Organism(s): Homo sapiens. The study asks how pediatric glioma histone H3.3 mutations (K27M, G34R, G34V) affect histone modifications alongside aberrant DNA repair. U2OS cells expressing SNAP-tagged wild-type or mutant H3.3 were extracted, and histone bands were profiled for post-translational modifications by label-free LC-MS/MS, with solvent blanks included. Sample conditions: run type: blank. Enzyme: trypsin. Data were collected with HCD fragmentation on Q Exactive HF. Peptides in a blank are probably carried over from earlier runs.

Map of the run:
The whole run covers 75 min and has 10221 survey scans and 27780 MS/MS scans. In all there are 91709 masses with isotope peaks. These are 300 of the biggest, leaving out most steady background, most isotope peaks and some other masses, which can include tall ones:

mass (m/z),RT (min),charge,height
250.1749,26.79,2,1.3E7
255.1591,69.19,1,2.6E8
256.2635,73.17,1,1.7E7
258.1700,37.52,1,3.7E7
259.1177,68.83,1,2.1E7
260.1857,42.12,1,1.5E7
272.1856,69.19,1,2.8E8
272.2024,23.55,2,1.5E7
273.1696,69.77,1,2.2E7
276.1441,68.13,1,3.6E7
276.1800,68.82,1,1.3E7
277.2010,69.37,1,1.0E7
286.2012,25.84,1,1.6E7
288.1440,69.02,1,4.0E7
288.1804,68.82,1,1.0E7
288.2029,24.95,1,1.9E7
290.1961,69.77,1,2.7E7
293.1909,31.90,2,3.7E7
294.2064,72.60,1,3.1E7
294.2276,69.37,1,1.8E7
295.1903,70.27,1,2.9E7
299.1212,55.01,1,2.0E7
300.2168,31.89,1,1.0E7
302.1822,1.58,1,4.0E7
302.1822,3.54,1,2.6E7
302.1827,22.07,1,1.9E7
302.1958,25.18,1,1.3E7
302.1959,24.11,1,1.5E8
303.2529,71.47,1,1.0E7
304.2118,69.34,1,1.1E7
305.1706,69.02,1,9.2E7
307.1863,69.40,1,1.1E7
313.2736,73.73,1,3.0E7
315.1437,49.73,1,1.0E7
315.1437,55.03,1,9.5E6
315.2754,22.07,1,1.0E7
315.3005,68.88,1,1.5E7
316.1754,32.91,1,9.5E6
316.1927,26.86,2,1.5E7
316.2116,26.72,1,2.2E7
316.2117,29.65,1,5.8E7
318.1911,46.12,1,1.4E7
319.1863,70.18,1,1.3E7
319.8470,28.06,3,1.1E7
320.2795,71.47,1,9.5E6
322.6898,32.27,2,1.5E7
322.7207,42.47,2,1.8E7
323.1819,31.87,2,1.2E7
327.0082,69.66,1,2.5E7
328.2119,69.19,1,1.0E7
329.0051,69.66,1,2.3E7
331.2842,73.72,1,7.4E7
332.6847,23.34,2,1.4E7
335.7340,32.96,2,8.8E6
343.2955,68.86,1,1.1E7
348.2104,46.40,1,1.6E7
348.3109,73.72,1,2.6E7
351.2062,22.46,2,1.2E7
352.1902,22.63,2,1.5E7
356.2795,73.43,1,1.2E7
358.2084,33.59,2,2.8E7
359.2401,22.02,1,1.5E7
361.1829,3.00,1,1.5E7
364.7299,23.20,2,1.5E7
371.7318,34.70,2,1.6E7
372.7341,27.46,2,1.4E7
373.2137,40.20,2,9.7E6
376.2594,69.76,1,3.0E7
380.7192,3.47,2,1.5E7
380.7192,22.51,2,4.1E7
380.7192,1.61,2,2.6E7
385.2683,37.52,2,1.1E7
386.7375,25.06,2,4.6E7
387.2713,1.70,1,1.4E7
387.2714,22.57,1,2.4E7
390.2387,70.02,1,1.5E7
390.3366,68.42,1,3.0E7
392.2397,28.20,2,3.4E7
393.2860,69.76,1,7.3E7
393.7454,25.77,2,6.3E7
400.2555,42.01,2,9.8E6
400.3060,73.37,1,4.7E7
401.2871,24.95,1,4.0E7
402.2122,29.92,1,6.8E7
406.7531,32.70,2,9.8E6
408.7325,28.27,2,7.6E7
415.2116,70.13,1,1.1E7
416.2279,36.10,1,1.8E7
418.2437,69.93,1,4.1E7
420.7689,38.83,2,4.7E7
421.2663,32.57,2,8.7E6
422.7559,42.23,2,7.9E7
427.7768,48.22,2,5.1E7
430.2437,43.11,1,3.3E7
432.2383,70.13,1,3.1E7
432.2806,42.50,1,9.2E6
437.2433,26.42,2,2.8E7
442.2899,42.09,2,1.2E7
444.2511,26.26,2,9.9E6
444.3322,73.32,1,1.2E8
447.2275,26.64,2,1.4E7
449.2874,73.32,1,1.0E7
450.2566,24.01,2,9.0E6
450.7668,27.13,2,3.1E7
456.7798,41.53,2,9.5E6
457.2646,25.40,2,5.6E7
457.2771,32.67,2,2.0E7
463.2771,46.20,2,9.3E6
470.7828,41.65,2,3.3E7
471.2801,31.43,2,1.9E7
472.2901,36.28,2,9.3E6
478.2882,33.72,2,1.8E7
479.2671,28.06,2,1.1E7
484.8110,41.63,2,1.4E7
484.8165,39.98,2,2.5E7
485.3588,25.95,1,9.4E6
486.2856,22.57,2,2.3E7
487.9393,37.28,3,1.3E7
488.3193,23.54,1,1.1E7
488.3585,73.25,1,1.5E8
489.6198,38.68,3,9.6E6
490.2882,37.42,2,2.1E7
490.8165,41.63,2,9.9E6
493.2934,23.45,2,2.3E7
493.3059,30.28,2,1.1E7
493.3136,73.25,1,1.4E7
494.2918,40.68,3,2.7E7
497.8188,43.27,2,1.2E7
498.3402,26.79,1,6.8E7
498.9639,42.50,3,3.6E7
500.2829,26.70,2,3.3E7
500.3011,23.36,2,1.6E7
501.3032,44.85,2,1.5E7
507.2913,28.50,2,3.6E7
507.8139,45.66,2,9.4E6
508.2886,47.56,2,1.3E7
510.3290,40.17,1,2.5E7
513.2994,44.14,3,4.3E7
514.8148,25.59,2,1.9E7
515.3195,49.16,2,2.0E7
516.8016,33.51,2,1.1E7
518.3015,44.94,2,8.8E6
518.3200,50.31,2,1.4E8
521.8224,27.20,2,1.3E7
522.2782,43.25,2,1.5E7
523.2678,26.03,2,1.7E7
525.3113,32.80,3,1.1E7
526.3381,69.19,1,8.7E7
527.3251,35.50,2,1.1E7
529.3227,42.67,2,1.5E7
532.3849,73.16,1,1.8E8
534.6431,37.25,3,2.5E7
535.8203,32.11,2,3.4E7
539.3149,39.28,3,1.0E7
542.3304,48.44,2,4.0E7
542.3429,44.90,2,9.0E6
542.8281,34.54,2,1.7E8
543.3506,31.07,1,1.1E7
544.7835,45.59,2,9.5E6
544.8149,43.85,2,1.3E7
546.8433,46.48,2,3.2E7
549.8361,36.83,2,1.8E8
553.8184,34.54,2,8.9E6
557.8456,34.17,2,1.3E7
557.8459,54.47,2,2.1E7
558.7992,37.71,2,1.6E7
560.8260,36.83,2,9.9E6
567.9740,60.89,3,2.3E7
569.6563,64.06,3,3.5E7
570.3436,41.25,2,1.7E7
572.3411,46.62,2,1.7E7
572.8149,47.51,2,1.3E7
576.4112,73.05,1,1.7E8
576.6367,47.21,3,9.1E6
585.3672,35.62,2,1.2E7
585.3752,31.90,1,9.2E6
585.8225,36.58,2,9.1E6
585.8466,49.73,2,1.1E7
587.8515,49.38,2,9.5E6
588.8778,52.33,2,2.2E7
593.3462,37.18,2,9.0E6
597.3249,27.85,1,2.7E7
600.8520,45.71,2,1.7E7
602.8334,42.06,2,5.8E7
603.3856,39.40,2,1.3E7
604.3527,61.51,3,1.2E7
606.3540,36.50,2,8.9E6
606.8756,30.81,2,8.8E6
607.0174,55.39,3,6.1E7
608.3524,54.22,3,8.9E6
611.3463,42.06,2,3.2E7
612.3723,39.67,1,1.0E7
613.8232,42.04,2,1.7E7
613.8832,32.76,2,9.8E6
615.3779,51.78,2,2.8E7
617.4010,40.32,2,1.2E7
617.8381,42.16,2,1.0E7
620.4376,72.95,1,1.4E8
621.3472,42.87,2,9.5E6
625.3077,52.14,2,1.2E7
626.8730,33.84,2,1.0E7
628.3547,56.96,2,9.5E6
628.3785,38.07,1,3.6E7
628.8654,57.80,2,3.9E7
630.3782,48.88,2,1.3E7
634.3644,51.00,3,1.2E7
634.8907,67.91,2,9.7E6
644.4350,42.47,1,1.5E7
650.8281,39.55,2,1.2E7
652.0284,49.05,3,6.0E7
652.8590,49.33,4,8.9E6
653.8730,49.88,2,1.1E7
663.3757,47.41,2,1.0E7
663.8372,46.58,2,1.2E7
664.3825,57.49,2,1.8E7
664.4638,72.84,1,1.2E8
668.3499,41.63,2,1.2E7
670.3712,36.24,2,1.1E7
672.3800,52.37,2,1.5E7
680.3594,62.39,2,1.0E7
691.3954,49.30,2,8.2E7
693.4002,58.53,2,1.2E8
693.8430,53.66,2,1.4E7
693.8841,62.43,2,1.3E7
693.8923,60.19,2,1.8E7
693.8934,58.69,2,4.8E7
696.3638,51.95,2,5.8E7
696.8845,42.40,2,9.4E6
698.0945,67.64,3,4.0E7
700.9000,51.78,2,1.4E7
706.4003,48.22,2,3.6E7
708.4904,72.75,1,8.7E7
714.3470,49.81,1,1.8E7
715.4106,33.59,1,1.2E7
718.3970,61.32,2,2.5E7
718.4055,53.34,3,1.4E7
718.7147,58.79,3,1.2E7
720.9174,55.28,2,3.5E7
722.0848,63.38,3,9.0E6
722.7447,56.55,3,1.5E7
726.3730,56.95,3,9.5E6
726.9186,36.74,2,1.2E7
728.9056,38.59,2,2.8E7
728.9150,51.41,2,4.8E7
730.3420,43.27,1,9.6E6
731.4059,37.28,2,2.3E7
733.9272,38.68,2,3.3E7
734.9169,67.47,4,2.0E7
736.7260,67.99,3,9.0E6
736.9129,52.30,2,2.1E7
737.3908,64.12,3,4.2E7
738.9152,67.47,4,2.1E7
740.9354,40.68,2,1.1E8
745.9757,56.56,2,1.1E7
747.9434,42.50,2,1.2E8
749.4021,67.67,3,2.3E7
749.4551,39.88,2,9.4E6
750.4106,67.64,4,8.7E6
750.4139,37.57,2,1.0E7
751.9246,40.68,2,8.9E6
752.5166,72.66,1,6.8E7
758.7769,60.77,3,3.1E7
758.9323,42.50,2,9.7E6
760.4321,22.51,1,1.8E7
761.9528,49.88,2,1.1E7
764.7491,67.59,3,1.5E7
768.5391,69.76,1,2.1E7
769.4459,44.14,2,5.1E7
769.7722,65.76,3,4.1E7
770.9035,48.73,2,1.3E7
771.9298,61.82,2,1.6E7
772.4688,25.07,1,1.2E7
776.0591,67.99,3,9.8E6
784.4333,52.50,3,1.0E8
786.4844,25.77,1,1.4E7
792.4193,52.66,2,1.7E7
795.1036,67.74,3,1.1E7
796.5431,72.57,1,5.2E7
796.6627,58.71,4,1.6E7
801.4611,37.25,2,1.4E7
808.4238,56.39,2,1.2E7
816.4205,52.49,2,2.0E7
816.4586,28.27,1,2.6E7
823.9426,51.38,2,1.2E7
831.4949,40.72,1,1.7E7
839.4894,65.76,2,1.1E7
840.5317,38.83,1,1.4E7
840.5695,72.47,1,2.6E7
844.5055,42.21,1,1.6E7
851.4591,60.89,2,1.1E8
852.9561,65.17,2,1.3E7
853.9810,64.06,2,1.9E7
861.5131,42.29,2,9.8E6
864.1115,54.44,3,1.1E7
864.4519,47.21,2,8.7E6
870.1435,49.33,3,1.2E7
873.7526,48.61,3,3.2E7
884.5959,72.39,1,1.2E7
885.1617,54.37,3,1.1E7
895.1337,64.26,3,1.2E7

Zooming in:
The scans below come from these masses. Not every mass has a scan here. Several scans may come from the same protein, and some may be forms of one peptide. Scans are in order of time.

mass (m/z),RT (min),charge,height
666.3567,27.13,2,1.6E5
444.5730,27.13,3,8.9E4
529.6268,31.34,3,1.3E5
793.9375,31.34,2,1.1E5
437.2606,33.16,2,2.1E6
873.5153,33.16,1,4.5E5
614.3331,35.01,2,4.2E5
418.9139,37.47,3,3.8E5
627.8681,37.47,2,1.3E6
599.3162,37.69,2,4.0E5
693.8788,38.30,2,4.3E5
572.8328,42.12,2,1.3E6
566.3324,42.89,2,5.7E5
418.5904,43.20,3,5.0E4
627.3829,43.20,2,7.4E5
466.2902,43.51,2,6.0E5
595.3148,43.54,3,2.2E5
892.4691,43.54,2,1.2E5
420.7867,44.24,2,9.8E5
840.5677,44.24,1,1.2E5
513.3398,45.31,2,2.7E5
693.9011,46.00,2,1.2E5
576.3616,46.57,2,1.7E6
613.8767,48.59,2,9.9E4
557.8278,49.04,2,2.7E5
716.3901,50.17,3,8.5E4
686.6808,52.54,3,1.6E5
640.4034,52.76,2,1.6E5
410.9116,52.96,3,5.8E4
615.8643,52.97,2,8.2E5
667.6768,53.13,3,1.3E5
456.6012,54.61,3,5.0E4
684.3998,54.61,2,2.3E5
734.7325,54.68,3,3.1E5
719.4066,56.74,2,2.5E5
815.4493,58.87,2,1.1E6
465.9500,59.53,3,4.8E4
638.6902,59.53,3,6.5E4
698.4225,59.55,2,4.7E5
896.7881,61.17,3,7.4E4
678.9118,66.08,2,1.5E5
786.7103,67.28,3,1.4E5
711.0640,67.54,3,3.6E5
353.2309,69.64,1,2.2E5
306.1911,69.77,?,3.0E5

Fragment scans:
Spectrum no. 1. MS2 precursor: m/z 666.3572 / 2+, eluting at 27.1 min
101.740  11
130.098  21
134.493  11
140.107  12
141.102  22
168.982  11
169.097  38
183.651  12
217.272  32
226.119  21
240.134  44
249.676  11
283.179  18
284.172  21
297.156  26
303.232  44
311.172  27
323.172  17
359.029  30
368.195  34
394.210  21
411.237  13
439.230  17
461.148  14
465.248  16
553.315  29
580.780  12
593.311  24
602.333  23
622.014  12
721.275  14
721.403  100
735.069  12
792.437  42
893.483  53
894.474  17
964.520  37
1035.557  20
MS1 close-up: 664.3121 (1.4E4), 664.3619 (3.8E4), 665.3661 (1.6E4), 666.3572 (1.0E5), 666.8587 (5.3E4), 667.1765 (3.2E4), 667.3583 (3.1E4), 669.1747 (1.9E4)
Best hit: GAPAAATAPAPTAHK
Chance of being right: 99%
From: Histone H1.10 (H1-10, Q92522)
Peak assignments: 141.102 int. AP-CO; 169.097 int. AP; 226.119 b3; 240.134 int. APA; 284.172 y2; 297.156 b4; 311.172 int. APAA; 368.195 b5; 411.237 a6; 439.230 b6; 553.315 y5; 593.311 b14++; 602.333 y13++; 721.403 y7; 792.437 y8; 893.483 y9; 964.520 y10; 1035.557 y11

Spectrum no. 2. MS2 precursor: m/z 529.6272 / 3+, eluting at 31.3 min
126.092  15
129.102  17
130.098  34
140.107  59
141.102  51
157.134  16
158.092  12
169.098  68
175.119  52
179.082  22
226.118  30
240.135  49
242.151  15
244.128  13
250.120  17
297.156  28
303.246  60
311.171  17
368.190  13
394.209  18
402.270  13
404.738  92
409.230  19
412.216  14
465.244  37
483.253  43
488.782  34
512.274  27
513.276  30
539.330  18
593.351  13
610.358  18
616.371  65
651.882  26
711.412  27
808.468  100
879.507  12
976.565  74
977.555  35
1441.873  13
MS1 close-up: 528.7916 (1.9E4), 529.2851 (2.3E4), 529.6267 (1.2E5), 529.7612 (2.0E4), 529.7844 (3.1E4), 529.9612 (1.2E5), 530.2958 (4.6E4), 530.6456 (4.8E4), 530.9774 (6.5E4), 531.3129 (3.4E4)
Compared with scan 1, this peptide measures about 255.16 Da heavier. Recurring here: that scan's b3, b4 and b5. Shifted by that mass: scan 1's y2 to 539.330 (y4 here), y5 to 808.468 (y7 here), y7 to 976.565 (y9 here).
Best hit: GAPAAATAPAPTAHK[+56.0262]AK
Chance of being right: 90%
From: Histone H1.10 (H1-10, Q92522)
Peak assignments: 129.102 y1-H2O; 226.118 b3; 240.135 int. APA; 244.128 int. AAT; 297.156 b4; 311.171 int. APAA; 368.190 b5; 402.270 y3; 404.738 y7++; 412.216 int. PAAAT; 483.253 int. PAAATA; 488.782 y9++; 539.330 y4; 610.358 y5; 711.412 y6; 808.468 y7; 879.507 y8; 976.565 y9

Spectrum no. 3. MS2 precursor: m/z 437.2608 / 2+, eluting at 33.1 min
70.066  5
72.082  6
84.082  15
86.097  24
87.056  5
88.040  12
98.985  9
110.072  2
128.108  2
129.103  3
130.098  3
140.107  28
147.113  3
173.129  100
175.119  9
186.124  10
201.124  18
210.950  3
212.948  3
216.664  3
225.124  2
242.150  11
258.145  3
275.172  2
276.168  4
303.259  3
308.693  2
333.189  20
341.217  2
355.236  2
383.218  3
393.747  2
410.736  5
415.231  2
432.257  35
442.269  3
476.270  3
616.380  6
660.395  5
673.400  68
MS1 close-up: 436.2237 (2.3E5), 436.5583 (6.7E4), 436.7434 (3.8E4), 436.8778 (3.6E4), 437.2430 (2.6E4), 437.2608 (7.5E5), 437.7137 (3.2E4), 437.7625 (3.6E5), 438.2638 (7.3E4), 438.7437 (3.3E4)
Best hit: SLGK[+56.0262]VGTR
Chance of being right: 90%
From: Albumin (ALB, P02769, Bos taurus), a common contaminant
Peak assignments: 72.082 imm V; 86.097 imm L/I; 173.129 a2; 175.119 y1; 201.124 b2; 242.150 int. GK[+56.0262]; 258.145 b3; 276.168 y2; 308.693 y5++; 333.189 y3; 341.217 int. GK[+56.0262]V; 355.236 int. LGK[+56.0262]; 393.747 y7++; 415.231 y4-NH3; 432.257 y4; 442.269 b4; 616.380 y5; 673.400 y6

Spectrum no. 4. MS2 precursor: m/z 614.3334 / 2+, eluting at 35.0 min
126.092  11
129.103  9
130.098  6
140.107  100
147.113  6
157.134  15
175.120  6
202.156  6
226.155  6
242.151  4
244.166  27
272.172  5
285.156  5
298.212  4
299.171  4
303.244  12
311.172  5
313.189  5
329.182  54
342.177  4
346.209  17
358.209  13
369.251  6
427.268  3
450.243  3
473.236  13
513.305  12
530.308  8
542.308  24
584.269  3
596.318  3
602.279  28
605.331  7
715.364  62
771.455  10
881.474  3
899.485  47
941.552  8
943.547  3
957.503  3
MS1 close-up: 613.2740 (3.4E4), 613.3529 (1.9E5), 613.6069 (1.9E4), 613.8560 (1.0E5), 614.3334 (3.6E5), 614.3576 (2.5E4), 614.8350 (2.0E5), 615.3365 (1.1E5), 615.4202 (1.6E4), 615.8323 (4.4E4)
Best hit: SGK[+56.0262]K[+56.0262]LEDNPK
Chance of being right: 90%
From: Elongation factor 1-alpha 2 (EEF1A2, Q05639)
Peak assignments: 129.103 y1-H2O; 147.113 y1; 226.155 y2-H2O; 242.151 int. GK[+56.0262]; 244.166 y2; 298.212 int. K[+56.0262]L; 311.172 b3-H2O; 329.182 b3; 358.209 y3; 369.251 int. K[+56.0262]K[+56.0262]; 450.243 y7++; 473.236 y4; 513.305 b4; 542.308 y8++; 584.269 y5-H2O; 602.279 y5; 605.331 precursor-H2O++; 715.364 y6; 881.474 y7-H2O; 899.485 y7

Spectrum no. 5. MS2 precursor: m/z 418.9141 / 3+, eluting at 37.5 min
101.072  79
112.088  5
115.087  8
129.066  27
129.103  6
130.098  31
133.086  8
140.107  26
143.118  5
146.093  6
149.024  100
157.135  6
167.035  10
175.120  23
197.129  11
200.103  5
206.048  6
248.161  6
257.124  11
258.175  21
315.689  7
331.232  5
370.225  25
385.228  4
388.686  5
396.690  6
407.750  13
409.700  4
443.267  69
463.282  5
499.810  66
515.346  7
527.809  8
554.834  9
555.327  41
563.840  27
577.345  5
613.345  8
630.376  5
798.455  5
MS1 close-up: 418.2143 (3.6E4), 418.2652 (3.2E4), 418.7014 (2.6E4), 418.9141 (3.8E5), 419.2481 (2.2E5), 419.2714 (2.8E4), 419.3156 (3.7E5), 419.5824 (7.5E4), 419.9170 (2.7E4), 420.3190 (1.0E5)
Best hit: GAQLAK[+56.0262]DIARR
Chance of being right: 90%
From: U2 small nuclear ribonucleoprotein A' (SNRPA1, P09661)
Peak assignments: 101.072 a2; 112.088 imm R-NH3; 129.066 b2; 175.120 y1; 200.103 int. AQ; 257.124 b3; 258.175 y4++; 315.689 y5++; 385.228 y3-NH3; 407.750 y6++; 443.267 y7++; 499.810 y8++; 515.346 y4; 554.834 y9-H2O++; 555.327 y9-NH3++; 563.840 y9++; 613.345 y5-NH3; 630.376 y5

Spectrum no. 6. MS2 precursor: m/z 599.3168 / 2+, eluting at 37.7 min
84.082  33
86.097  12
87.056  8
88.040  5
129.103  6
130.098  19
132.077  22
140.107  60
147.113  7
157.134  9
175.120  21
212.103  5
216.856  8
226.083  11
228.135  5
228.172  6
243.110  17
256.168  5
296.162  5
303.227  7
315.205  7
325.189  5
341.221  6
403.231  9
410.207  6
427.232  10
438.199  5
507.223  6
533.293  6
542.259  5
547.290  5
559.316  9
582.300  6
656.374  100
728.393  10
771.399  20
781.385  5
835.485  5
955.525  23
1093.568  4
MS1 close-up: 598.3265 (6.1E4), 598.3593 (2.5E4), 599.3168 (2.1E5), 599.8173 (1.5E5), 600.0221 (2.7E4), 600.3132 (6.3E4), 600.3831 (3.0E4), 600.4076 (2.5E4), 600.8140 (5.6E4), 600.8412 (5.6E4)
Best hit: NQK[+56.0262]DPGVLDR
Chance of being right: 90%
From: Protein S100-A11 (S100A11, P31949)
Peak assignments: 86.097 imm L/I; 87.056 a1; 88.040 imm D; 175.120 y1; 226.083 b2-NH3; 243.110 b2; 403.231 y3; 410.207 b3-NH3; 427.232 b3; 533.293 y9-H2O++; 542.259 b4; 559.316 y5; 656.374 y6; 771.399 y7; 955.525 y8

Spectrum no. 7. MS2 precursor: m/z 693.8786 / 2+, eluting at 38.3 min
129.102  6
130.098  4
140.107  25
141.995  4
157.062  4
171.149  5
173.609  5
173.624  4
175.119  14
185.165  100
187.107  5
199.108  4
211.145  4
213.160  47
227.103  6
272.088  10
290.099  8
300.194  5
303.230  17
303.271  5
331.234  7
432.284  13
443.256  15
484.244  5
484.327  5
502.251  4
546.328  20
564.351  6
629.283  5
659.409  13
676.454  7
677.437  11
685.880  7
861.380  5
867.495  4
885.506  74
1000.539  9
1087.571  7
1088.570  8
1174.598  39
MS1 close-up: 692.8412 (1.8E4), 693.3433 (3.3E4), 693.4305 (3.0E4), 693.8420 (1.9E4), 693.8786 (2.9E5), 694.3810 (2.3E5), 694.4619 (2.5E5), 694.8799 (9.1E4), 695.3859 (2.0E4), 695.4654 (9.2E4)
Best hit: LVSSDPEINTK[+56.0262]K
Chance of being right: 90%
From: Nuclear migration protein nudC (NUDC, Q9Y266)
Peak assignments: 129.102 y1-H2O; 185.165 a2; 187.107 int. VS; 199.108 int. PE-CO; 213.160 b2; 227.103 int. PE; 272.088 int. SSD-H2O; 290.099 int. SSD; 300.194 b3; 331.234 y2; 432.284 y3; 443.256 y7++; 484.244 b5-H2O; 502.251 b5; 546.328 y4; 659.409 y5; 867.495 y7-H2O; 885.506 y7; 1000.539 y8; 1087.571 y9; 1088.570 y9 13C; 1174.598 y10

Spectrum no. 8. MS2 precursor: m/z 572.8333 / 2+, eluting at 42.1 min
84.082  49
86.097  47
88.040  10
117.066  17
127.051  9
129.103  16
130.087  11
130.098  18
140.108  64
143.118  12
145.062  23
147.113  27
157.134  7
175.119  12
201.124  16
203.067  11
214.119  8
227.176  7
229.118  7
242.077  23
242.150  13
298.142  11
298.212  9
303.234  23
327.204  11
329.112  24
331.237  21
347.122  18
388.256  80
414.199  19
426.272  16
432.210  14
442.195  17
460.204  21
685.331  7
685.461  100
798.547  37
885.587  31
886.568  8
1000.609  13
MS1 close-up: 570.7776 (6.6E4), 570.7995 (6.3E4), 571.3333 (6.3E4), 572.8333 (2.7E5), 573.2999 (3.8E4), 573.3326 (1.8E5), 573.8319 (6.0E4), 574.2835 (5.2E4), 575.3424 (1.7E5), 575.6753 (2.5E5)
Best hit: GSDSLIK[+56.0262]GK[+56.0262]K
Chance of being right: 90%
From: Prohibitin-2 (PHB2, Q99623)
Peak assignments: 84.082 imm K-NH3; 86.097 imm L/I; 88.040 imm D; 117.066 a2; 127.051 b2-H2O; 129.103 y1-H2O; 130.087 y1-NH3; 145.062 b2; 147.113 y1; 201.124 int. SL; 203.067 int. SD; 227.176 int. LI; 242.077 b3-H2O; 242.150 int. K[+56.0262]G; 298.212 int. IK[+56.0262]; 329.112 b4-H2O; 331.237 y2; 347.122 b4; 388.256 y3; 426.272 int. K[+56.0262]GK[+56.0262]; 432.210 a5; 442.195 b5-H2O; 460.204 b5; 685.461 y5; 798.547 y6; 885.587 y7; 1000.609 y8

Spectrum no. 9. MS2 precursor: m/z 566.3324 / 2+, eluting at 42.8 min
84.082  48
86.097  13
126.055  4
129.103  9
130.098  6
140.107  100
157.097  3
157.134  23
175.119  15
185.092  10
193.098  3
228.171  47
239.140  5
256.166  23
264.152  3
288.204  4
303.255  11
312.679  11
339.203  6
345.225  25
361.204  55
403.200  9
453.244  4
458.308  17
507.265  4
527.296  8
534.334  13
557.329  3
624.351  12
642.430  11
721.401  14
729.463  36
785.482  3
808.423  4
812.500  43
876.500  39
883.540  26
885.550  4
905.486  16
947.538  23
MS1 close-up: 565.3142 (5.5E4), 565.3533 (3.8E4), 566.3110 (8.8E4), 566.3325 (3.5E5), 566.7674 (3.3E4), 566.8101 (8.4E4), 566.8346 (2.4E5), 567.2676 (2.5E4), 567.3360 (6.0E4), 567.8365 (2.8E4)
Best hit: K[+56.0262]AM[+15.9949]SK[+56.0262]LGLR
Chance of being right: 85%
Other possibilities: [+56.0262]-KAM[+15.9949]SK[+56.0262]LGLR (confidence 5%)
Localization is not certain.
From: Nascent polypeptide-associated complex subunit alpha (NACA, Q13765) (or a close relative)
Peak assignments (first sequence): 86.097 imm L/I; 157.134 a1; 175.119 y1; 228.171 a2; 239.140 b2-NH3; 256.166 b2; 288.204 y2; 339.203 b3-CH4SO; 345.225 y3; 403.200 b3; 458.308 y4; 534.334 precursor-CH4SO++; 557.329 precursor-H2O++; 642.430 y5; 729.463 y6; 812.500 y7-CH4SO; 876.500 y7; 883.540 y8-CH4SO; 947.538 y8

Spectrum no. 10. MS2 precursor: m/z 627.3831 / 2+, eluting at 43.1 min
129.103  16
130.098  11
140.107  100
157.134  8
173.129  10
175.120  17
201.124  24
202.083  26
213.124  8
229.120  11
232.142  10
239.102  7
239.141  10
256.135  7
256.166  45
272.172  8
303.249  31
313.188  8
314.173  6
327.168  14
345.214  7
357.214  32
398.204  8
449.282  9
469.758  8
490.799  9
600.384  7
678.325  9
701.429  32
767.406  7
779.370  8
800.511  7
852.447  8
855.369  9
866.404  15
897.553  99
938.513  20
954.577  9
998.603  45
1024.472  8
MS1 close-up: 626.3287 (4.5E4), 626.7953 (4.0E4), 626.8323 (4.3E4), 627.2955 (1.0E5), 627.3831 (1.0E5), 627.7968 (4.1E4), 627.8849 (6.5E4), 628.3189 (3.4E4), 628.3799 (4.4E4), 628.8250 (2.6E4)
Best hit: AK[+56.0262]TPVTLK[+56.0262]QR
Chance of being right: 90%
From: Lamina-associated polypeptide 2, isoforms beta/gamma (TMPO, P42167)
Peak assignments: 173.129 int. VT-CO; 175.120 y1; 201.124 int. VT; 239.141 b2-NH3; 256.166 b2; 313.188 int. K[+56.0262]Q; 357.214 b3; 449.282 y7++; 490.799 y8-H2O++; 600.384 y4; 701.429 y5; 800.511 y6; 897.553 y7; 998.603 y8

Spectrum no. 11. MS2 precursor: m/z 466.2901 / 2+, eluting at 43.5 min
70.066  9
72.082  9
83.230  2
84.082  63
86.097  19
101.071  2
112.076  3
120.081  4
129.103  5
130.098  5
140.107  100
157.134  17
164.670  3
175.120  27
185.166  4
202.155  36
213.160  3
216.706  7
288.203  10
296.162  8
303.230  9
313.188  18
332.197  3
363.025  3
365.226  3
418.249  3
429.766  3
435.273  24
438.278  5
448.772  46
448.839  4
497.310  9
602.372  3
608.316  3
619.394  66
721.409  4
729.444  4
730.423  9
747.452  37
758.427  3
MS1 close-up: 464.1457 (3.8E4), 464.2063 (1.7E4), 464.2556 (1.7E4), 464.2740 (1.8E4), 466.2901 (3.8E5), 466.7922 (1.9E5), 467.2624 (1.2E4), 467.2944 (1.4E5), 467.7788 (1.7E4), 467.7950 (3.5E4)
Best hit: [+56.0262]-KGAK[+56.0262]FLR
Chance of being right: 55%
Other possibilities: K[+56.0262]GAK[+56.0262]FLR (confidence 35%)
Localization is not certain.
From: Protein NDNF (NDNF, Q8TB73)
Peak assignments (first sequence): 84.082 imm K-NH3; 86.097 imm L/I; 120.081 imm F; 157.134 a1; 175.120 y1; 288.203 y2; 296.162 b3-NH3; 313.188 b3; 332.197 int. K[+56.0262]F; 418.249 y3-NH3; 435.273 y3; 497.310 b4; 602.372 y4-NH3; 619.394 y4; 730.423 y6-NH3; 747.452 y6

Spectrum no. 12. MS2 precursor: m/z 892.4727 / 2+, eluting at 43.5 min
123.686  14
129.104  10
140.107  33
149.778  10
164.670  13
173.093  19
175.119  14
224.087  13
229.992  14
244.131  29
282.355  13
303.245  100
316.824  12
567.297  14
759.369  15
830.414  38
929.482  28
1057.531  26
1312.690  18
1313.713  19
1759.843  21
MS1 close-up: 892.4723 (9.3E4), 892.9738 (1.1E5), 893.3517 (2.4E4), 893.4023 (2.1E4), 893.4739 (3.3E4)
Best hit: TAAVEAK[+56.0262]QVAQQEAQR
Chance of being right: 90%
From: Prohibitin-2 (PHB2, Q99623)
Peak assignments: 173.093 b2; 175.119 y1; 244.131 b3; 759.369 y6; 830.414 y7; 929.482 y8; 1057.531 y9; 1312.690 y11

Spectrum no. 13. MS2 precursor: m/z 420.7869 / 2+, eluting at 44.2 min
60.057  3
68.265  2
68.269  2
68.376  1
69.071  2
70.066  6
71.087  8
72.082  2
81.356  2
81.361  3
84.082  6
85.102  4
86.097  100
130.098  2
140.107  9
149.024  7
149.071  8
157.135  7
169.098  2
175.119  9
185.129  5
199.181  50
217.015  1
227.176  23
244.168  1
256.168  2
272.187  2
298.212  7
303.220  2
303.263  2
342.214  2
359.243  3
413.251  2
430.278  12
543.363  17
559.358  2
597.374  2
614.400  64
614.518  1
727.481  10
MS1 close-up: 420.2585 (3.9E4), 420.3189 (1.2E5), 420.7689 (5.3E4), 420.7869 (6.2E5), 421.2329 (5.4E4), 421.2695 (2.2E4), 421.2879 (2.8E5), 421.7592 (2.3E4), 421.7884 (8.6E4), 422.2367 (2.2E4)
Best hit: ILALAK[+56.0262]R
Chance of being right: 90%
From: Abscission/NoCut checkpoint regulator (ZFYVE19, Q96K21)
Peak assignments: 86.097 imm L/I; 157.135 int. LA-CO; 175.119 y1; 185.129 int. LA; 199.181 a2; 227.176 b2; 256.168 int. AK[+56.0262]; 272.187 y4++; 298.212 b3; 342.214 y2-NH3; 359.243 y2; 413.251 y3-NH3; 430.278 y3; 543.363 y4; 597.374 y5-NH3; 614.400 y5; 727.481 y6

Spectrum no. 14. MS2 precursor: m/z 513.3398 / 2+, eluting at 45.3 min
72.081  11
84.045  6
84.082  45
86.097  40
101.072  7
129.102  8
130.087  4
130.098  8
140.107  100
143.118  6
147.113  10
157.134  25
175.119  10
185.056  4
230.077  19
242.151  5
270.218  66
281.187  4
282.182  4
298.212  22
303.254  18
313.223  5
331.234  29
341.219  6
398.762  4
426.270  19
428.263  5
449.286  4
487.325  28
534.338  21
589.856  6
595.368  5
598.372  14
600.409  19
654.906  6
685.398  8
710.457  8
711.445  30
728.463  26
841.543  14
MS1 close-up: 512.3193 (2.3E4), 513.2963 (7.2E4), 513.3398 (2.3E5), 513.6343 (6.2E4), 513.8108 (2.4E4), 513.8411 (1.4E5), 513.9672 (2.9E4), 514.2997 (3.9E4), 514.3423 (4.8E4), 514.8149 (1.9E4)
Best hit: K[+56.0262]LQIGVK[+56.0262]K
Chance of being right: 85%
From: Peptidyl-prolyl cis-trans isomerase FKBP2 (FKBP2, P26885)
Peak assignments: 72.081 imm V; 84.045 imm Q-NH3; 84.082 imm K-NH3; 86.097 imm L/I; 101.072 imm Q; 129.102 y1-H2O; 130.087 y1-NH3; 147.113 y1; 157.134 a1; 242.151 int. LQ; 270.218 a2; 281.187 b2-NH3; 298.212 b2; 313.223 y2-H2O; 331.234 y2; 341.219 int. GVK[+56.0262]; 426.270 b3; 487.325 y4; 600.409 y5; 711.445 y6-NH3; 728.463 y6; 841.543 y7

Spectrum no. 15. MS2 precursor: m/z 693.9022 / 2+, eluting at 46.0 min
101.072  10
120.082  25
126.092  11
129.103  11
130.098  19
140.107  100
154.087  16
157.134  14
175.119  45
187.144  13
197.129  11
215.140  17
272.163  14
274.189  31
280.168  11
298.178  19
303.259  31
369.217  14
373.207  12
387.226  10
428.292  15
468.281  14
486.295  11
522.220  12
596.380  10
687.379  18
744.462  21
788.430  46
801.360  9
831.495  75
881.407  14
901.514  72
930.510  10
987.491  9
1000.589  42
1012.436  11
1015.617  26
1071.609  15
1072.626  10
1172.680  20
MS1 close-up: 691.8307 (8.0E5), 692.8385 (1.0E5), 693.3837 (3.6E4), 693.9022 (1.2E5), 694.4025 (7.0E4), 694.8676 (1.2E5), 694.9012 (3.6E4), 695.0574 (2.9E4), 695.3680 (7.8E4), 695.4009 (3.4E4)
Best hit: LTTAVITNK[+56.0262]DVR
Chance of being right: 90%
From: Eukaryotic translation initiation factor 3 subunit E (EIF3E, P60228)
Peak assignments: 175.119 y1; 187.144 a2; 197.129 b2-H2O; 215.140 b2; 272.163 int. TAV; 274.189 y2; 298.178 b3-H2O; 369.217 b4-H2O; 373.207 int. TTAV; 387.226 b4; 468.281 b5-H2O; 486.295 b5; 687.379 y5; 788.430 y6; 901.514 y7; 1000.589 y8; 1172.680 y10

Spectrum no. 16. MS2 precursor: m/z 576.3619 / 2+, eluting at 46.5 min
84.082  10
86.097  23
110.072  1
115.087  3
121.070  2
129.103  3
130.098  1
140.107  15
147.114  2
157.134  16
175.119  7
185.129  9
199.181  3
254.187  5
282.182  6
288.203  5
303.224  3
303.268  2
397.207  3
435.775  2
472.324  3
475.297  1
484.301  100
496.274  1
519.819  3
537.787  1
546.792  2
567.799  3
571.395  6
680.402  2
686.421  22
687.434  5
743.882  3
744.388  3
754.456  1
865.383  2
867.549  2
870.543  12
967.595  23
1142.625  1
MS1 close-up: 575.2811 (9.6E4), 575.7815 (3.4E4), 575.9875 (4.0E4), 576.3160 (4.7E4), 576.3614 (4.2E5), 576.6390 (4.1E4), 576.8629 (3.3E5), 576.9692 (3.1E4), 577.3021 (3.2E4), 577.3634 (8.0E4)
Best hit: LAPK[+56.0262]DVK[+56.0262]IR
Chance of being right: 90%
From: Alpha-centractin (ACTR1A, P61163)
Peak assignments: 86.097 imm L/I; 157.134 a2; 175.119 y1; 185.129 b2; 254.187 a3; 282.182 b3; 288.203 y2; 397.207 int. PK[+56.0262]D; 435.775 y6++; 472.324 y3; 475.297 y7-H2O++; 484.301 y7++; 496.274 int. PK[+56.0262]DV; 519.819 y8++; 571.395 y4; 680.402 b6; 686.421 y5; 870.543 y6; 967.595 y7

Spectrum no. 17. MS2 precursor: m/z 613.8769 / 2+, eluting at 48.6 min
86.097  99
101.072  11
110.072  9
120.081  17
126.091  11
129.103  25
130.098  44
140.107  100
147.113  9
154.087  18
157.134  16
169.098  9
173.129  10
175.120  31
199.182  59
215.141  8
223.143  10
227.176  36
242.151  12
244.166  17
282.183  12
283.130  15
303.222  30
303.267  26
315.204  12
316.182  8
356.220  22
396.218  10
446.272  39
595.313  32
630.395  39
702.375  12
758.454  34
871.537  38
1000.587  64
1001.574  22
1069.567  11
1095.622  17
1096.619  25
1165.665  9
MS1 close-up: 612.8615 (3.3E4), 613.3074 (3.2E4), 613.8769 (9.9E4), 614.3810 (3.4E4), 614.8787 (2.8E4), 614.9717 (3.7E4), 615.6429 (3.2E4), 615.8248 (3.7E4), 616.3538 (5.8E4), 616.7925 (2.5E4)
Best hit: LLELQK[+56.0262]SK[+56.0262]R
Chance of being right: 90%
From: Snurportin-1 (SNUPN, O95149)
Peak assignments: 86.097 imm L/I; 101.072 imm Q; 175.120 y1; 199.182 a2; 227.176 b2; 242.151 int. LQ; 356.220 b3; 446.272 y3; 630.395 y4; 758.454 y5; 871.537 y6; 1000.587 y7

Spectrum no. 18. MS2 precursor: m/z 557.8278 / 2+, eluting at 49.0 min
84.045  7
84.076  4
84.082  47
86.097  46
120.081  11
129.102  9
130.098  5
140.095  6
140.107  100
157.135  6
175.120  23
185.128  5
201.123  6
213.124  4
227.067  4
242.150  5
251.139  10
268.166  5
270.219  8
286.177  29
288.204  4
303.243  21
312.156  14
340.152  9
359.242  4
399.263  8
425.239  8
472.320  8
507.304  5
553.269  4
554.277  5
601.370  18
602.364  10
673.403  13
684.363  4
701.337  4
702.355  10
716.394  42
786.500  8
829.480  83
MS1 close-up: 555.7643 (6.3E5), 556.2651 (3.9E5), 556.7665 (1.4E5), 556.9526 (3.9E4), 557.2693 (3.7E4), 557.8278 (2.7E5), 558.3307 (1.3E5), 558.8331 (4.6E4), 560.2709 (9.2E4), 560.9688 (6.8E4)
Best hit: TK[+56.0262]LDELK[+56.0262]R
Chance of being right: 90%
From: Nucleobindin-2 (NUCB2, P80303) (or a close relative)
Peak assignments: 84.045 imm E-H2O; 86.097 imm L/I; 175.120 y1; 268.166 b2-H2O; 286.177 b2; 359.242 y2; 399.263 b3; 472.320 y3; 507.304 y7++; 601.370 y4; 716.394 y5; 829.480 y6

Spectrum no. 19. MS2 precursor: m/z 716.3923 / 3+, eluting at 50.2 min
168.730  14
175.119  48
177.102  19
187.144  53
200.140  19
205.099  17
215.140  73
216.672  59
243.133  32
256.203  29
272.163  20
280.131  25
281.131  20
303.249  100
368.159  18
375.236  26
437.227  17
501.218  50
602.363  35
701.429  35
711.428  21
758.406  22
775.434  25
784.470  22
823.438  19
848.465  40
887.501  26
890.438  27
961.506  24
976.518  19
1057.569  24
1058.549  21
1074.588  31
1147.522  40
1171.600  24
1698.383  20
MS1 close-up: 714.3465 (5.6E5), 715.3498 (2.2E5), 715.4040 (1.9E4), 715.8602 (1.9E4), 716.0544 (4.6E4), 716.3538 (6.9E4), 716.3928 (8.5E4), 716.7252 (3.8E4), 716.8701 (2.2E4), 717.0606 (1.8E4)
Best hit: KISSPTGSK[+56.0262]DLQM[+15.9949]VNISLR picked at isotope +1
Chance of being right: 40%
From: Prohibitin-2 (PHB2, Q99623), if the peptide is right
Peak assignments: 175.119 y1; 375.236 y3; 602.363 y5; 701.429 y6; 758.406 b8; 784.470 y7-CH4SO; 848.465 y7; 976.518 y8

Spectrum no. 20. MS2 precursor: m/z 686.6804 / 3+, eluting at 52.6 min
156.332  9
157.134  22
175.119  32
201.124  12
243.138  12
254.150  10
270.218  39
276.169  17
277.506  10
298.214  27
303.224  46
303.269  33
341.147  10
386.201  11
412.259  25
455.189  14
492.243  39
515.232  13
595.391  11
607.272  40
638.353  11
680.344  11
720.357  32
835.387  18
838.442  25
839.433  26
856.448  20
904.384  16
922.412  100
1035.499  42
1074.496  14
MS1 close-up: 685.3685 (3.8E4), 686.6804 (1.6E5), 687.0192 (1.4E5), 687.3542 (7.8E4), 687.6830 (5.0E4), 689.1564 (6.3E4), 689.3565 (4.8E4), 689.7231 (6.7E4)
Best hit: K[+56.0262]INPENSK[+56.0262]LSDLDSETR
Chance of being right: 45%
Other possibilities: [+56.0262]-KINPENSK[+56.0262]LSDLDSETR (confidence 40%)
Localization is not certain.
From: Nuclear migration protein nudC (NUDC, Q9Y266)
Peak assignments (first sequence): 157.134 a1; 175.119 y1; 201.124 int. LS; 270.218 a2; 276.169 y2; 298.214 b2; 341.147 int. NPE; 412.259 b3; 455.189 int. NPEN; 492.243 y4; 607.272 y5; 638.353 b5; 720.357 y6; 835.387 y7; 839.433 b7; 922.412 y8; 1035.499 y9

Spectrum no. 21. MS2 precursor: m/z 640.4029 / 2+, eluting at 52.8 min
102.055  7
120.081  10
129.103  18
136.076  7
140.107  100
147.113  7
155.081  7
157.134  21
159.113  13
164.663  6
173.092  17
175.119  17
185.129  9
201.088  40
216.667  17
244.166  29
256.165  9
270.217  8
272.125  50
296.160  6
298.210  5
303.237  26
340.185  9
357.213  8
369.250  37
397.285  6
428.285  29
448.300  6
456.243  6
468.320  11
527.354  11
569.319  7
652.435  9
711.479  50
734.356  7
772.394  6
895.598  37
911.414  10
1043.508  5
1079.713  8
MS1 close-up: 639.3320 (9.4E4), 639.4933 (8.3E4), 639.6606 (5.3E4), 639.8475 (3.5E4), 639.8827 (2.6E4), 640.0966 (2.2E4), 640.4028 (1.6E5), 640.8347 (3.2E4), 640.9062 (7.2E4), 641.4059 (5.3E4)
Best hit: AEAIK[+56.0262]ALVK[+56.0262]PK
Chance of being right: 90%
From: Large ribosomal subunit protein eL29 (RPL29, P47914)
Peak assignments: 102.055 imm E; 129.103 y1-H2O; 147.113 y1; 157.134 int. AI-CO; 173.092 a2; 185.129 int. AI; 201.088 b2; 244.166 y2; 256.165 int. K[+56.0262]A; 270.217 int. IK[+56.0262]-CO; 272.125 b3; 298.210 int. IK[+56.0262]; 369.250 int. AIK[+56.0262]; 428.285 y3; 448.300 y7++; 468.320 int. K[+56.0262]ALV; 527.354 y4; 569.319 b5; 711.479 y6; 895.598 y7; 1079.713 y9

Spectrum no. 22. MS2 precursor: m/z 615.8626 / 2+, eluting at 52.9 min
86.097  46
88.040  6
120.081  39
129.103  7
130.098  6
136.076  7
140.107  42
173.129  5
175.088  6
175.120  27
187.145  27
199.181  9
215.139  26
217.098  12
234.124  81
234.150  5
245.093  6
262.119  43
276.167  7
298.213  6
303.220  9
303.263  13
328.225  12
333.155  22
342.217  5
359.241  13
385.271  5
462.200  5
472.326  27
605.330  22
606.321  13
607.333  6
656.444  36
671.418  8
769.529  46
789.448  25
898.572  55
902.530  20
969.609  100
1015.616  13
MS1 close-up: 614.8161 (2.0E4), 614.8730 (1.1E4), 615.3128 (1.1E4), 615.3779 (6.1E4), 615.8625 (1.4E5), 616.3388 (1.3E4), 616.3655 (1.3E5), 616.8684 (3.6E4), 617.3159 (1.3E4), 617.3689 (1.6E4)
Best hit: NFAELK[+56.0262]IK[+56.0262]R
Chance of being right: 90%
From: Large ribosomal subunit protein uL30 (RPL7, P18124)
Peak assignments: 86.097 imm L/I; 120.081 imm F; 175.120 y1; 234.124 a2; 245.093 b2-NH3; 262.119 b2; 298.213 int. LK[+56.0262]; 333.155 b3; 342.217 y2-NH3; 359.241 y2; 385.271 y5++; 462.200 b4; 472.326 y3; 656.444 y4; 769.529 y5; 898.572 y6; 969.609 y7

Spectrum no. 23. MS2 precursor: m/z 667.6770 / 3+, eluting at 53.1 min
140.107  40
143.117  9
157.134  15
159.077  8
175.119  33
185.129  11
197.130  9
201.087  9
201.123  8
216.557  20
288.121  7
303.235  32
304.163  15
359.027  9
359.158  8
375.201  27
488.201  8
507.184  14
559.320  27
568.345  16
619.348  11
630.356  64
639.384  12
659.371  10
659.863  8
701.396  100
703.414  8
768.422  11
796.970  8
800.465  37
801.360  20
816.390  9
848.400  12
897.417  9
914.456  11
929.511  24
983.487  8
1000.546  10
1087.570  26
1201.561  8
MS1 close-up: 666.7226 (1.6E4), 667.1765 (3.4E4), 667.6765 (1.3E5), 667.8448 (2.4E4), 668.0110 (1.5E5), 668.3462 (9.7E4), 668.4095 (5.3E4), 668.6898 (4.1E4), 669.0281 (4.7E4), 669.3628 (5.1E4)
Best hit: LAETQEEISAEVAAK[+56.0262]AER
Chance of being right: 90%
From: Putative RNA-binding protein Luc7-like 2 (LUC7L2, Q9Y383)
Peak assignments: 157.134 a2; 159.077 int. SA; 175.119 y1; 185.129 b2; 201.087 int. AE; 201.123 int. IS; 288.121 int. SAE; 304.163 y2; 359.158 int. ETQ; 375.201 y3; 488.201 int. ETQE; 559.320 y4; 630.356 y5; 701.396 y6; 800.465 y7; 801.360 b7; 897.417 b8-NH3; 914.456 b8; 929.511 y8; 983.487 b9-H2O; 1000.546 y9; 1087.570 y10; 1201.561 b11

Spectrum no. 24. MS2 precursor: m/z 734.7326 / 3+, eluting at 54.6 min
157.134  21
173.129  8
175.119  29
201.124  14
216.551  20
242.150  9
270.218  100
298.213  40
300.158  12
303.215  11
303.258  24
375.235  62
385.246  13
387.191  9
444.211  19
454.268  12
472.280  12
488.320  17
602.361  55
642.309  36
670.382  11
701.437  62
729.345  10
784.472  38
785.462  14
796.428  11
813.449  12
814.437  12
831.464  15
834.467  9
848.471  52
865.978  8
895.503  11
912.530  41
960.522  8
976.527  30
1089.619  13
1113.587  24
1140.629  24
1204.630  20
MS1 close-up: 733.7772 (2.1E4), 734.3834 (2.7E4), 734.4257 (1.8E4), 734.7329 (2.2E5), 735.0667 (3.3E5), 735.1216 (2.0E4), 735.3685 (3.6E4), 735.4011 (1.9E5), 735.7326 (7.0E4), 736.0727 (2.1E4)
Best hit: K[+56.0262]ISSPTGSK[+56.0262]DLQM[+15.9949]VNISLR
Chance of being right: 70%
Other possibilities: [+56.0262]-KISSPTGSK[+56.0262]DLQM[+15.9949]VNISLR (confidence 15%)
Localization is not certain.
From: Prohibitin-2 (PHB2, Q99623)
Peak assignments (first sequence): 157.134 a1; 173.129 int. IS-CO; 175.119 y1; 201.124 int. IS; 242.150 int. LQ; 270.218 a2; 298.213 b2; 300.158 int. K[+56.0262]D; 375.235 y3; 385.246 b3; 387.191 int. SK[+56.0262]D; 444.211 int. GSK[+56.0262]D; 454.268 b4-H2O; 472.280 b4; 488.320 y4; 602.361 y5; 642.309 int. PTGSK[+56.0262]D; 670.382 b6; 701.437 y6; 784.472 y7-CH4SO; 796.428 b8-H2O; 814.437 b8; 848.471 y7; 912.530 y8-CH4SO; 976.527 y8; 1089.619 y9; 1113.587 b10; 1204.630 y10

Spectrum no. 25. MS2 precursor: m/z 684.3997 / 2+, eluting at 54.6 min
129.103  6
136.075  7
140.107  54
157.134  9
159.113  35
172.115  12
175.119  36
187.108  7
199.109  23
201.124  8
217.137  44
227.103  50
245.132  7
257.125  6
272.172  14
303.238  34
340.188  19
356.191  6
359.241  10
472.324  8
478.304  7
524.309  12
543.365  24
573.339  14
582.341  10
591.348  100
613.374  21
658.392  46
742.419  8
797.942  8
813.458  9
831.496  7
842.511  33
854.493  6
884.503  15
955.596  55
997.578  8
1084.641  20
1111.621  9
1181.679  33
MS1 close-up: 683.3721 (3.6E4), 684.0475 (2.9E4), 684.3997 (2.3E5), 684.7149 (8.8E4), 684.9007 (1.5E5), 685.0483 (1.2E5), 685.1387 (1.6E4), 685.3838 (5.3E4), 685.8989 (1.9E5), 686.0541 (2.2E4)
Best hit: SVPELK[+56.0262]DALK[+56.0262]R
Chance of being right: 90%
From: Ubiquitin carboxyl-terminal hydrolase 14 (USP14, P54578)
Peak assignments: 159.113 a2; 175.119 y1; 187.108 b2; 199.109 int. PE-CO; 227.103 int. PE; 340.188 int. PEL; 359.241 y2; 472.324 y3; 478.304 y7++; 524.309 int. PELK[+56.0262]; 543.365 y4; 582.341 y9-H2O++; 591.348 y9++; 658.392 y5; 842.511 y6; 955.596 y7; 1084.641 y8; 1181.679 y9

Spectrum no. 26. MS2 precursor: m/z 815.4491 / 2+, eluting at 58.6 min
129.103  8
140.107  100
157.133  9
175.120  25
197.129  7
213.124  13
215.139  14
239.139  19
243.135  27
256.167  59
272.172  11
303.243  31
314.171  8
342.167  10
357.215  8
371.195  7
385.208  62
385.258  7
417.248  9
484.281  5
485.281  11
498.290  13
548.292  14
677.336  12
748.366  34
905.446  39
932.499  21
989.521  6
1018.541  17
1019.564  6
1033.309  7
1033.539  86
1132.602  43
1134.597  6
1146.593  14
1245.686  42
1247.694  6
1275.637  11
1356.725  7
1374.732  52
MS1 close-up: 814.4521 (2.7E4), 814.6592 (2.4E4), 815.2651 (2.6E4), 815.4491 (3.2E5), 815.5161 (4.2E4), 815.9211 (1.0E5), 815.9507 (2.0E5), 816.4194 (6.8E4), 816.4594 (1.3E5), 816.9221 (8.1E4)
Best hit: AK[+56.0262]ELVTK[+56.0262]AEMLER
Chance of being right: 90%
From: Melanoma-associated antigen 4 (MAGEA4, P43358)
Peak assignments: 175.120 y1; 215.139 int. EL-CO; 239.139 b2-NH3; 243.135 int. EL; 256.167 b2; 314.171 int. K[+56.0262]E; 357.215 a3; 385.208 b3; 417.248 y3; 498.290 b4; 548.292 y4; 677.336 y5; 748.366 y6; 932.499 y7; 1033.539 y8; 1132.602 y9; 1245.686 y10; 1356.725 y11-H2O; 1374.732 y11

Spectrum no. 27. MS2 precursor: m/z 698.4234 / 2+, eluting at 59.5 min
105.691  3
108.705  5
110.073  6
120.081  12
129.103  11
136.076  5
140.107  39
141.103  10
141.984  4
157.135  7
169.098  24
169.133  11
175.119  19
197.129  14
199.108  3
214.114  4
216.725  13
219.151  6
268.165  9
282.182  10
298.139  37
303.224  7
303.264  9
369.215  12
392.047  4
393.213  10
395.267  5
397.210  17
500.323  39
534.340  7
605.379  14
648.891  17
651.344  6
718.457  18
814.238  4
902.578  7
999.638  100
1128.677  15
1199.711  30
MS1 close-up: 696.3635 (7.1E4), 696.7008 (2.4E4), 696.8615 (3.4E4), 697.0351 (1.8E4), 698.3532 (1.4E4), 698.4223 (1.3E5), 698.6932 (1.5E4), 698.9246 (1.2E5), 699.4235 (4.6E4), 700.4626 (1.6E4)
Best hit: VPAEPK[+56.0262]LAFVIR
Chance of being right: 90%
From: Large ribosomal subunit protein uL30 (RPL7, P18124)
Peak assignments: 120.081 imm F; 141.103 int. PA-CO; 169.098 int. PA; 169.133 a2; 175.119 y1; 197.129 b2; 268.165 b3; 282.182 int. PK[+56.0262]; 298.139 int. PAE; 369.215 a4; 395.267 int. PK[+56.0262]L; 397.210 b4; 500.323 y8++; 534.340 y4; 605.379 y5; 648.891 y11++; 718.457 y6; 902.578 y7; 999.638 y8; 1128.677 y9; 1199.711 y10

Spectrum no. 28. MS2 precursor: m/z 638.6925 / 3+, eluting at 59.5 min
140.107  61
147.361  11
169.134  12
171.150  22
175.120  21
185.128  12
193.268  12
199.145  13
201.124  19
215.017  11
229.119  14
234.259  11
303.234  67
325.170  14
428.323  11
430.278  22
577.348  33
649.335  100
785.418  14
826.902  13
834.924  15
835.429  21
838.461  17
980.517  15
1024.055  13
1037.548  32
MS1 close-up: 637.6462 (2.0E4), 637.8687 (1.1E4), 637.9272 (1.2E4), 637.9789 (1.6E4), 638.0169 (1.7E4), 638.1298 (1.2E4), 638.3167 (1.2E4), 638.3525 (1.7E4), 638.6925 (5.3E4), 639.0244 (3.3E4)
Best hit: VVVEPVGPVGFK[+56.0262]PETFR picked at isotope +1
Chance of being right: 40%
From: Large ribosomal subunit protein mL37 (MRPL37, Q9BZE1), if the peptide is right
Peak assignments: 171.150 a2; 175.120 y1; 199.145 b2; 325.170 y5++; 649.335 y5; 980.517 y7; 1037.548 y8

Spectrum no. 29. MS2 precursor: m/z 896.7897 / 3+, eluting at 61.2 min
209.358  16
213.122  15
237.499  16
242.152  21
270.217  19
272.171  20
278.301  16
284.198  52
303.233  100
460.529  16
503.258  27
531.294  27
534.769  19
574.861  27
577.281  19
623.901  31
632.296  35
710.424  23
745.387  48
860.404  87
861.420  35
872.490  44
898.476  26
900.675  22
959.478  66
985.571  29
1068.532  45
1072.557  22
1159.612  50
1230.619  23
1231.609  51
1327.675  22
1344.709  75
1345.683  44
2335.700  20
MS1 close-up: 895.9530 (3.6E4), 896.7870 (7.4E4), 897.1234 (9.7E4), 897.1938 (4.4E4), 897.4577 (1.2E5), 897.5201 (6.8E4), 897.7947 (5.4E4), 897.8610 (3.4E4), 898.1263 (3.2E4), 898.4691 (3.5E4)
Best hit: VK[+56.0262]LQNAENDYINASLVDIEEAQR
Chance of being right: 80%
From: Tyrosine-protein phosphatase non-receptor type 2 (PTPN2, P17706), if the peptide is right
Peak assignments: 242.152 int. LQ; 284.198 b2; 503.258 y4; 534.769 b9++; 632.296 y5; 710.424 b6; 745.387 y6; 860.404 y7; 959.478 y8; 1068.532 b9; 1072.557 y9; 1159.612 y10; 1230.619 y11; 1231.609 b10; 1327.675 b11-NH3

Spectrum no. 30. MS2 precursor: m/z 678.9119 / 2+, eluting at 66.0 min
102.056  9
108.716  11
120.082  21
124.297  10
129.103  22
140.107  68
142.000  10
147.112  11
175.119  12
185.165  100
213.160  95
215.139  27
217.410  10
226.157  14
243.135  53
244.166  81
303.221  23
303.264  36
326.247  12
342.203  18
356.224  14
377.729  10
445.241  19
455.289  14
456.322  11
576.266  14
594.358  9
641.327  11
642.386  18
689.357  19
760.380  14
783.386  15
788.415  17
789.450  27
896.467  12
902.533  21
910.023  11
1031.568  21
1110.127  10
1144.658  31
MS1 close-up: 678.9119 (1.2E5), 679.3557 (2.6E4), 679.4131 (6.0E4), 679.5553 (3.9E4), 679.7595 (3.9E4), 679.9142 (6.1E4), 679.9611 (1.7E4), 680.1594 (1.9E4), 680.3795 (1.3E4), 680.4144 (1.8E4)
Best hit: IVLELFADIVPK
Chance of being right: 99%
From: Peptidyl-prolyl cis-trans isomerase D (PPID, Q08752)
Peak assignments: 102.056 imm E; 120.082 imm F; 129.103 y1-H2O; 147.112 y1; 185.165 a2; 213.160 b2; 215.139 int. LE-CO; 226.157 y2-H2O; 243.135 int. LE; 244.166 y2; 326.247 b3; 342.203 int. VLE; 455.289 b4; 456.322 y4; 642.386 y6; 789.450 y7; 902.533 y8; 1031.568 y9; 1144.658 y10

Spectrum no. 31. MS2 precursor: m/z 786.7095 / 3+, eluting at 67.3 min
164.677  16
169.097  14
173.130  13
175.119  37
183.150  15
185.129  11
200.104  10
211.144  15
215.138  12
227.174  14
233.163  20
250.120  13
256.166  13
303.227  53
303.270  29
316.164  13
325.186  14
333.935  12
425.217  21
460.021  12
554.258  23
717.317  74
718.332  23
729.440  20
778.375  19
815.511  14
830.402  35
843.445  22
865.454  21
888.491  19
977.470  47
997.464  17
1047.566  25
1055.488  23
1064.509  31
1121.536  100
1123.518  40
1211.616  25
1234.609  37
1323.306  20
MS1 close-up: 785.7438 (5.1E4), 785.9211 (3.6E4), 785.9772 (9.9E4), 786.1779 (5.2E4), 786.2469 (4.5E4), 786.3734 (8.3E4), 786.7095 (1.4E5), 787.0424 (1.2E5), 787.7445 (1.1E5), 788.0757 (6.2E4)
Best hit: NYQEAK[+56.0262]DAFLGSFLYEYSR picked at isotope +1
Chance of being right: 90%
From: Albumin (ALB, P02769, Bos taurus), a common contaminant
Peak assignments: 175.119 y1; 250.120 a2; 256.166 int. AK[+56.0262]; 425.217 y3; 554.258 y4; 717.317 y5; 830.402 y6; 977.470 y7; 1064.509 y8; 1121.536 y9; 1123.518 b9; 1234.609 y10

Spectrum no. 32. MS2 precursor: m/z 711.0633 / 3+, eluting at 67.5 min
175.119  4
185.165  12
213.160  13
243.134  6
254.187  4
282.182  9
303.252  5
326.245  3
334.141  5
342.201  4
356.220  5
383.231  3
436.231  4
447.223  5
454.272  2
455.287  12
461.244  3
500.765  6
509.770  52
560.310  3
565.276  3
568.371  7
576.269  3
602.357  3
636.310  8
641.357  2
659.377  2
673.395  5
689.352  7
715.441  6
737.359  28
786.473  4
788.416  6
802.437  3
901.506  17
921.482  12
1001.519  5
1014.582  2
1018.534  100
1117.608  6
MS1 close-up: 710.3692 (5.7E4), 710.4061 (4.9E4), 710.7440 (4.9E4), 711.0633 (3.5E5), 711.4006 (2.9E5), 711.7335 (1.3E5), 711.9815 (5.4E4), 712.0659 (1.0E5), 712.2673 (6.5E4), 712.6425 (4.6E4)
Against scan 30, this peptide measures about 774.36 Da heavier. Recurring here: that scan's b2, b3 and b4. Moved by the same mass: scan 30's y1 to 921.482 (y7 here), y2 to 1018.534 (y8 here).
Best hit: IVLELFADIVPK[+56.0262]TAENFR
Chance of being right: 90%
From: Peptidyl-prolyl cis-trans isomerase D (PPID, Q08752)
Peak assignments: 175.119 y1; 185.165 a2; 213.160 b2; 243.134 int. LE; 254.187 int. PK[+56.0262]-CO; 282.182 int. PK[+56.0262]; 326.245 b3; 334.141 int. FAD; 342.201 int. VLE; 356.220 int. LEL; 383.231 int. PK[+56.0262]T; 436.231 y3; 447.223 int. LFAD; 455.287 b4; 461.244 y7++; 500.765 y8-H2O++; 509.770 y8++; 565.276 y4; 568.371 b5; 636.310 y5; 715.441 b6; 737.359 y6; 786.473 b7; 901.506 b8; 921.482 y7; 1014.582 b9; 1018.534 y8; 1117.608 y9

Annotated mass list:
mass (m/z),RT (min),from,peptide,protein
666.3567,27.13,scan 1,GAPAAATAPAPTAHK,H1-10
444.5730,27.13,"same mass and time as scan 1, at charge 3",GAPAAATAPAPTAHK,H1-10
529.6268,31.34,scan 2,GAPAAATAPAPTAHK[+56.0262]AK,H1-10
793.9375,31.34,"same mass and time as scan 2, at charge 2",GAPAAATAPAPTAHK[+56.0262]AK,H1-10
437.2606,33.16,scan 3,SLGK[+56.0262]VGTR,"ALB of Bos taurus, a contaminant"
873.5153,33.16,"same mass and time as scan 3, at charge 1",SLGK[+56.0262]VGTR,"ALB of Bos taurus, a contaminant"
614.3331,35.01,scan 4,SGK[+56.0262]K[+56.0262]LEDNPK,EEF1A2
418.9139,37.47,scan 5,GAQLAK[+56.0262]DIARR,SNRPA1
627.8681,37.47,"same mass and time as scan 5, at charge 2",GAQLAK[+56.0262]DIARR,SNRPA1
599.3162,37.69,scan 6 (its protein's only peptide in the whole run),NQK[+56.0262]DPGVLDR,S100A11 (rests on one peptide)
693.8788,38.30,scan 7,LVSSDPEINTK[+56.0262]K,NUDC
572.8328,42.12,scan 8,GSDSLIK[+56.0262]GK[+56.0262]K,PHB2
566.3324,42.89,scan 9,K[+56.0262]AM[+15.9949]SK[+56.0262]LGLR (site uncertain),NACA (or a close relative)
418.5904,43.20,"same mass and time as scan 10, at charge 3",AK[+56.0262]TPVTLK[+56.0262]QR,TMPO
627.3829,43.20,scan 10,AK[+56.0262]TPVTLK[+56.0262]QR,TMPO
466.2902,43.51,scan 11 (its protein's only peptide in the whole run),[+56.0262]-KGAK[+56.0262]FLR (site uncertain),NDNF (rests on one peptide)
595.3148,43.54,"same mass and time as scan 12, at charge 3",TAAVEAK[+56.0262]QVAQQEAQR,PHB2
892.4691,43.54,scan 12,TAAVEAK[+56.0262]QVAQQEAQR,PHB2
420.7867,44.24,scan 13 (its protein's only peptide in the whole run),ILALAK[+56.0262]R,ZFYVE19 (rests on one peptide)
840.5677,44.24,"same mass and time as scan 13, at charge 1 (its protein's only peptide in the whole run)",ILALAK[+56.0262]R,ZFYVE19 (rests on one peptide)
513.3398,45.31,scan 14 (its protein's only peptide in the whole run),K[+56.0262]LQIGVK[+56.0262]K,FKBP2 (rests on one peptide)
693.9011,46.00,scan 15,LTTAVITNK[+56.0262]DVR,EIF3E
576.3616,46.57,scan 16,LAPK[+56.0262]DVK[+56.0262]IR,ACTR1A
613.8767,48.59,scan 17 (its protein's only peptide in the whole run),LLELQK[+56.0262]SK[+56.0262]R,SNUPN (rests on one peptide)
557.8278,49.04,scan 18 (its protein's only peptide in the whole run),TK[+56.0262]LDELK[+56.0262]R,NUCB2 (or a close relative) (rests on one peptide)
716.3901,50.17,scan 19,KISSPTGSK[+56.0262]DLQM[+15.9949]VNISLR picked at isotope +1 (only a guess),"PHB2, if the peptide is right"
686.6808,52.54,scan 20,K[+56.0262]INPENSK[+56.0262]LSDLDSETR (site uncertain),NUDC
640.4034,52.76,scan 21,AEAIK[+56.0262]ALVK[+56.0262]PK,RPL29
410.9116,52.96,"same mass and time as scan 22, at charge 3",NFAELK[+56.0262]IK[+56.0262]R,RPL7
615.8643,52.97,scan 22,NFAELK[+56.0262]IK[+56.0262]R,RPL7
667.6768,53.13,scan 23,LAETQEEISAEVAAK[+56.0262]AER,LUC7L2
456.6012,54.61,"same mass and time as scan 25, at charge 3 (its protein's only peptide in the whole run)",SVPELK[+56.0262]DALK[+56.0262]R,USP14 (rests on one peptide)
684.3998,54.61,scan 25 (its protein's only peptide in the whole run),SVPELK[+56.0262]DALK[+56.0262]R,USP14 (rests on one peptide)
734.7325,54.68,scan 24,K[+56.0262]ISSPTGSK[+56.0262]DLQM[+15.9949]VNISLR (site uncertain),PHB2
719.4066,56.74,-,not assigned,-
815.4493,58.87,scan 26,AK[+56.0262]ELVTK[+56.0262]AEMLER,MAGEA4
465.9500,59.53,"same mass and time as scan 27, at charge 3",VPAEPK[+56.0262]LAFVIR,RPL7
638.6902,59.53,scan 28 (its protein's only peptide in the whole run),VVVEPVGPVGFK[+56.0262]PETFR picked at isotope +1 (only a guess),"MRPL37, if the peptide is right (rests on one peptide)"
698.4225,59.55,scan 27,VPAEPK[+56.0262]LAFVIR,RPL7
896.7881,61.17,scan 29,VK[+56.0262]LQNAENDYINASLVDIEEAQR (uncertain),"PTPN2, if the peptide is right"
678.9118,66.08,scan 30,IVLELFADIVPK,PPID
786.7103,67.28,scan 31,NYQEAK[+56.0262]DAFLGSFLYEYSR picked at isotope +1,"ALB of Bos taurus, a contaminant"
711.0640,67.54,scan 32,IVLELFADIVPK[+56.0262]TAENFR,PPID
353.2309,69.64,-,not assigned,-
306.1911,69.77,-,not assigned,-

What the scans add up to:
- Scans 1 and 2: 2 peptides of Histone H1.10 (H1-10, Q92522). These scans cover residues 129-145 of its 213 residues.
- Scans 3 and 31: 2 peptides of Albumin (ALB, P02769, Bos taurus), a common contaminant. These scans cover residues 341-359 and 452-459 of its 607 residues.
- Scans 7 and 20: 2 peptides of Nuclear migration protein nudC (NUDC, Q9Y266). These scans cover residues 257-284 of its 331 residues.
- Scans 8, 12 and 24: 3 peptides of Prohibitin-2 (PHB2, Q99623). These scans cover residues 89-107, 194-209 and 290-299 of its 299 residues. Scan 19 may belong here too.
- Scans 22 and 27: 2 peptides of Large ribosomal subunit protein uL30 (RPL7, P18124). These scans cover residues 24-32 and 83-94 of its 248 residues.
- Scans 30 and 32: 2 peptides of Peptidyl-prolyl cis-trans isomerase D (PPID, Q08752). These scans cover residues 32-49 of its 370 residues.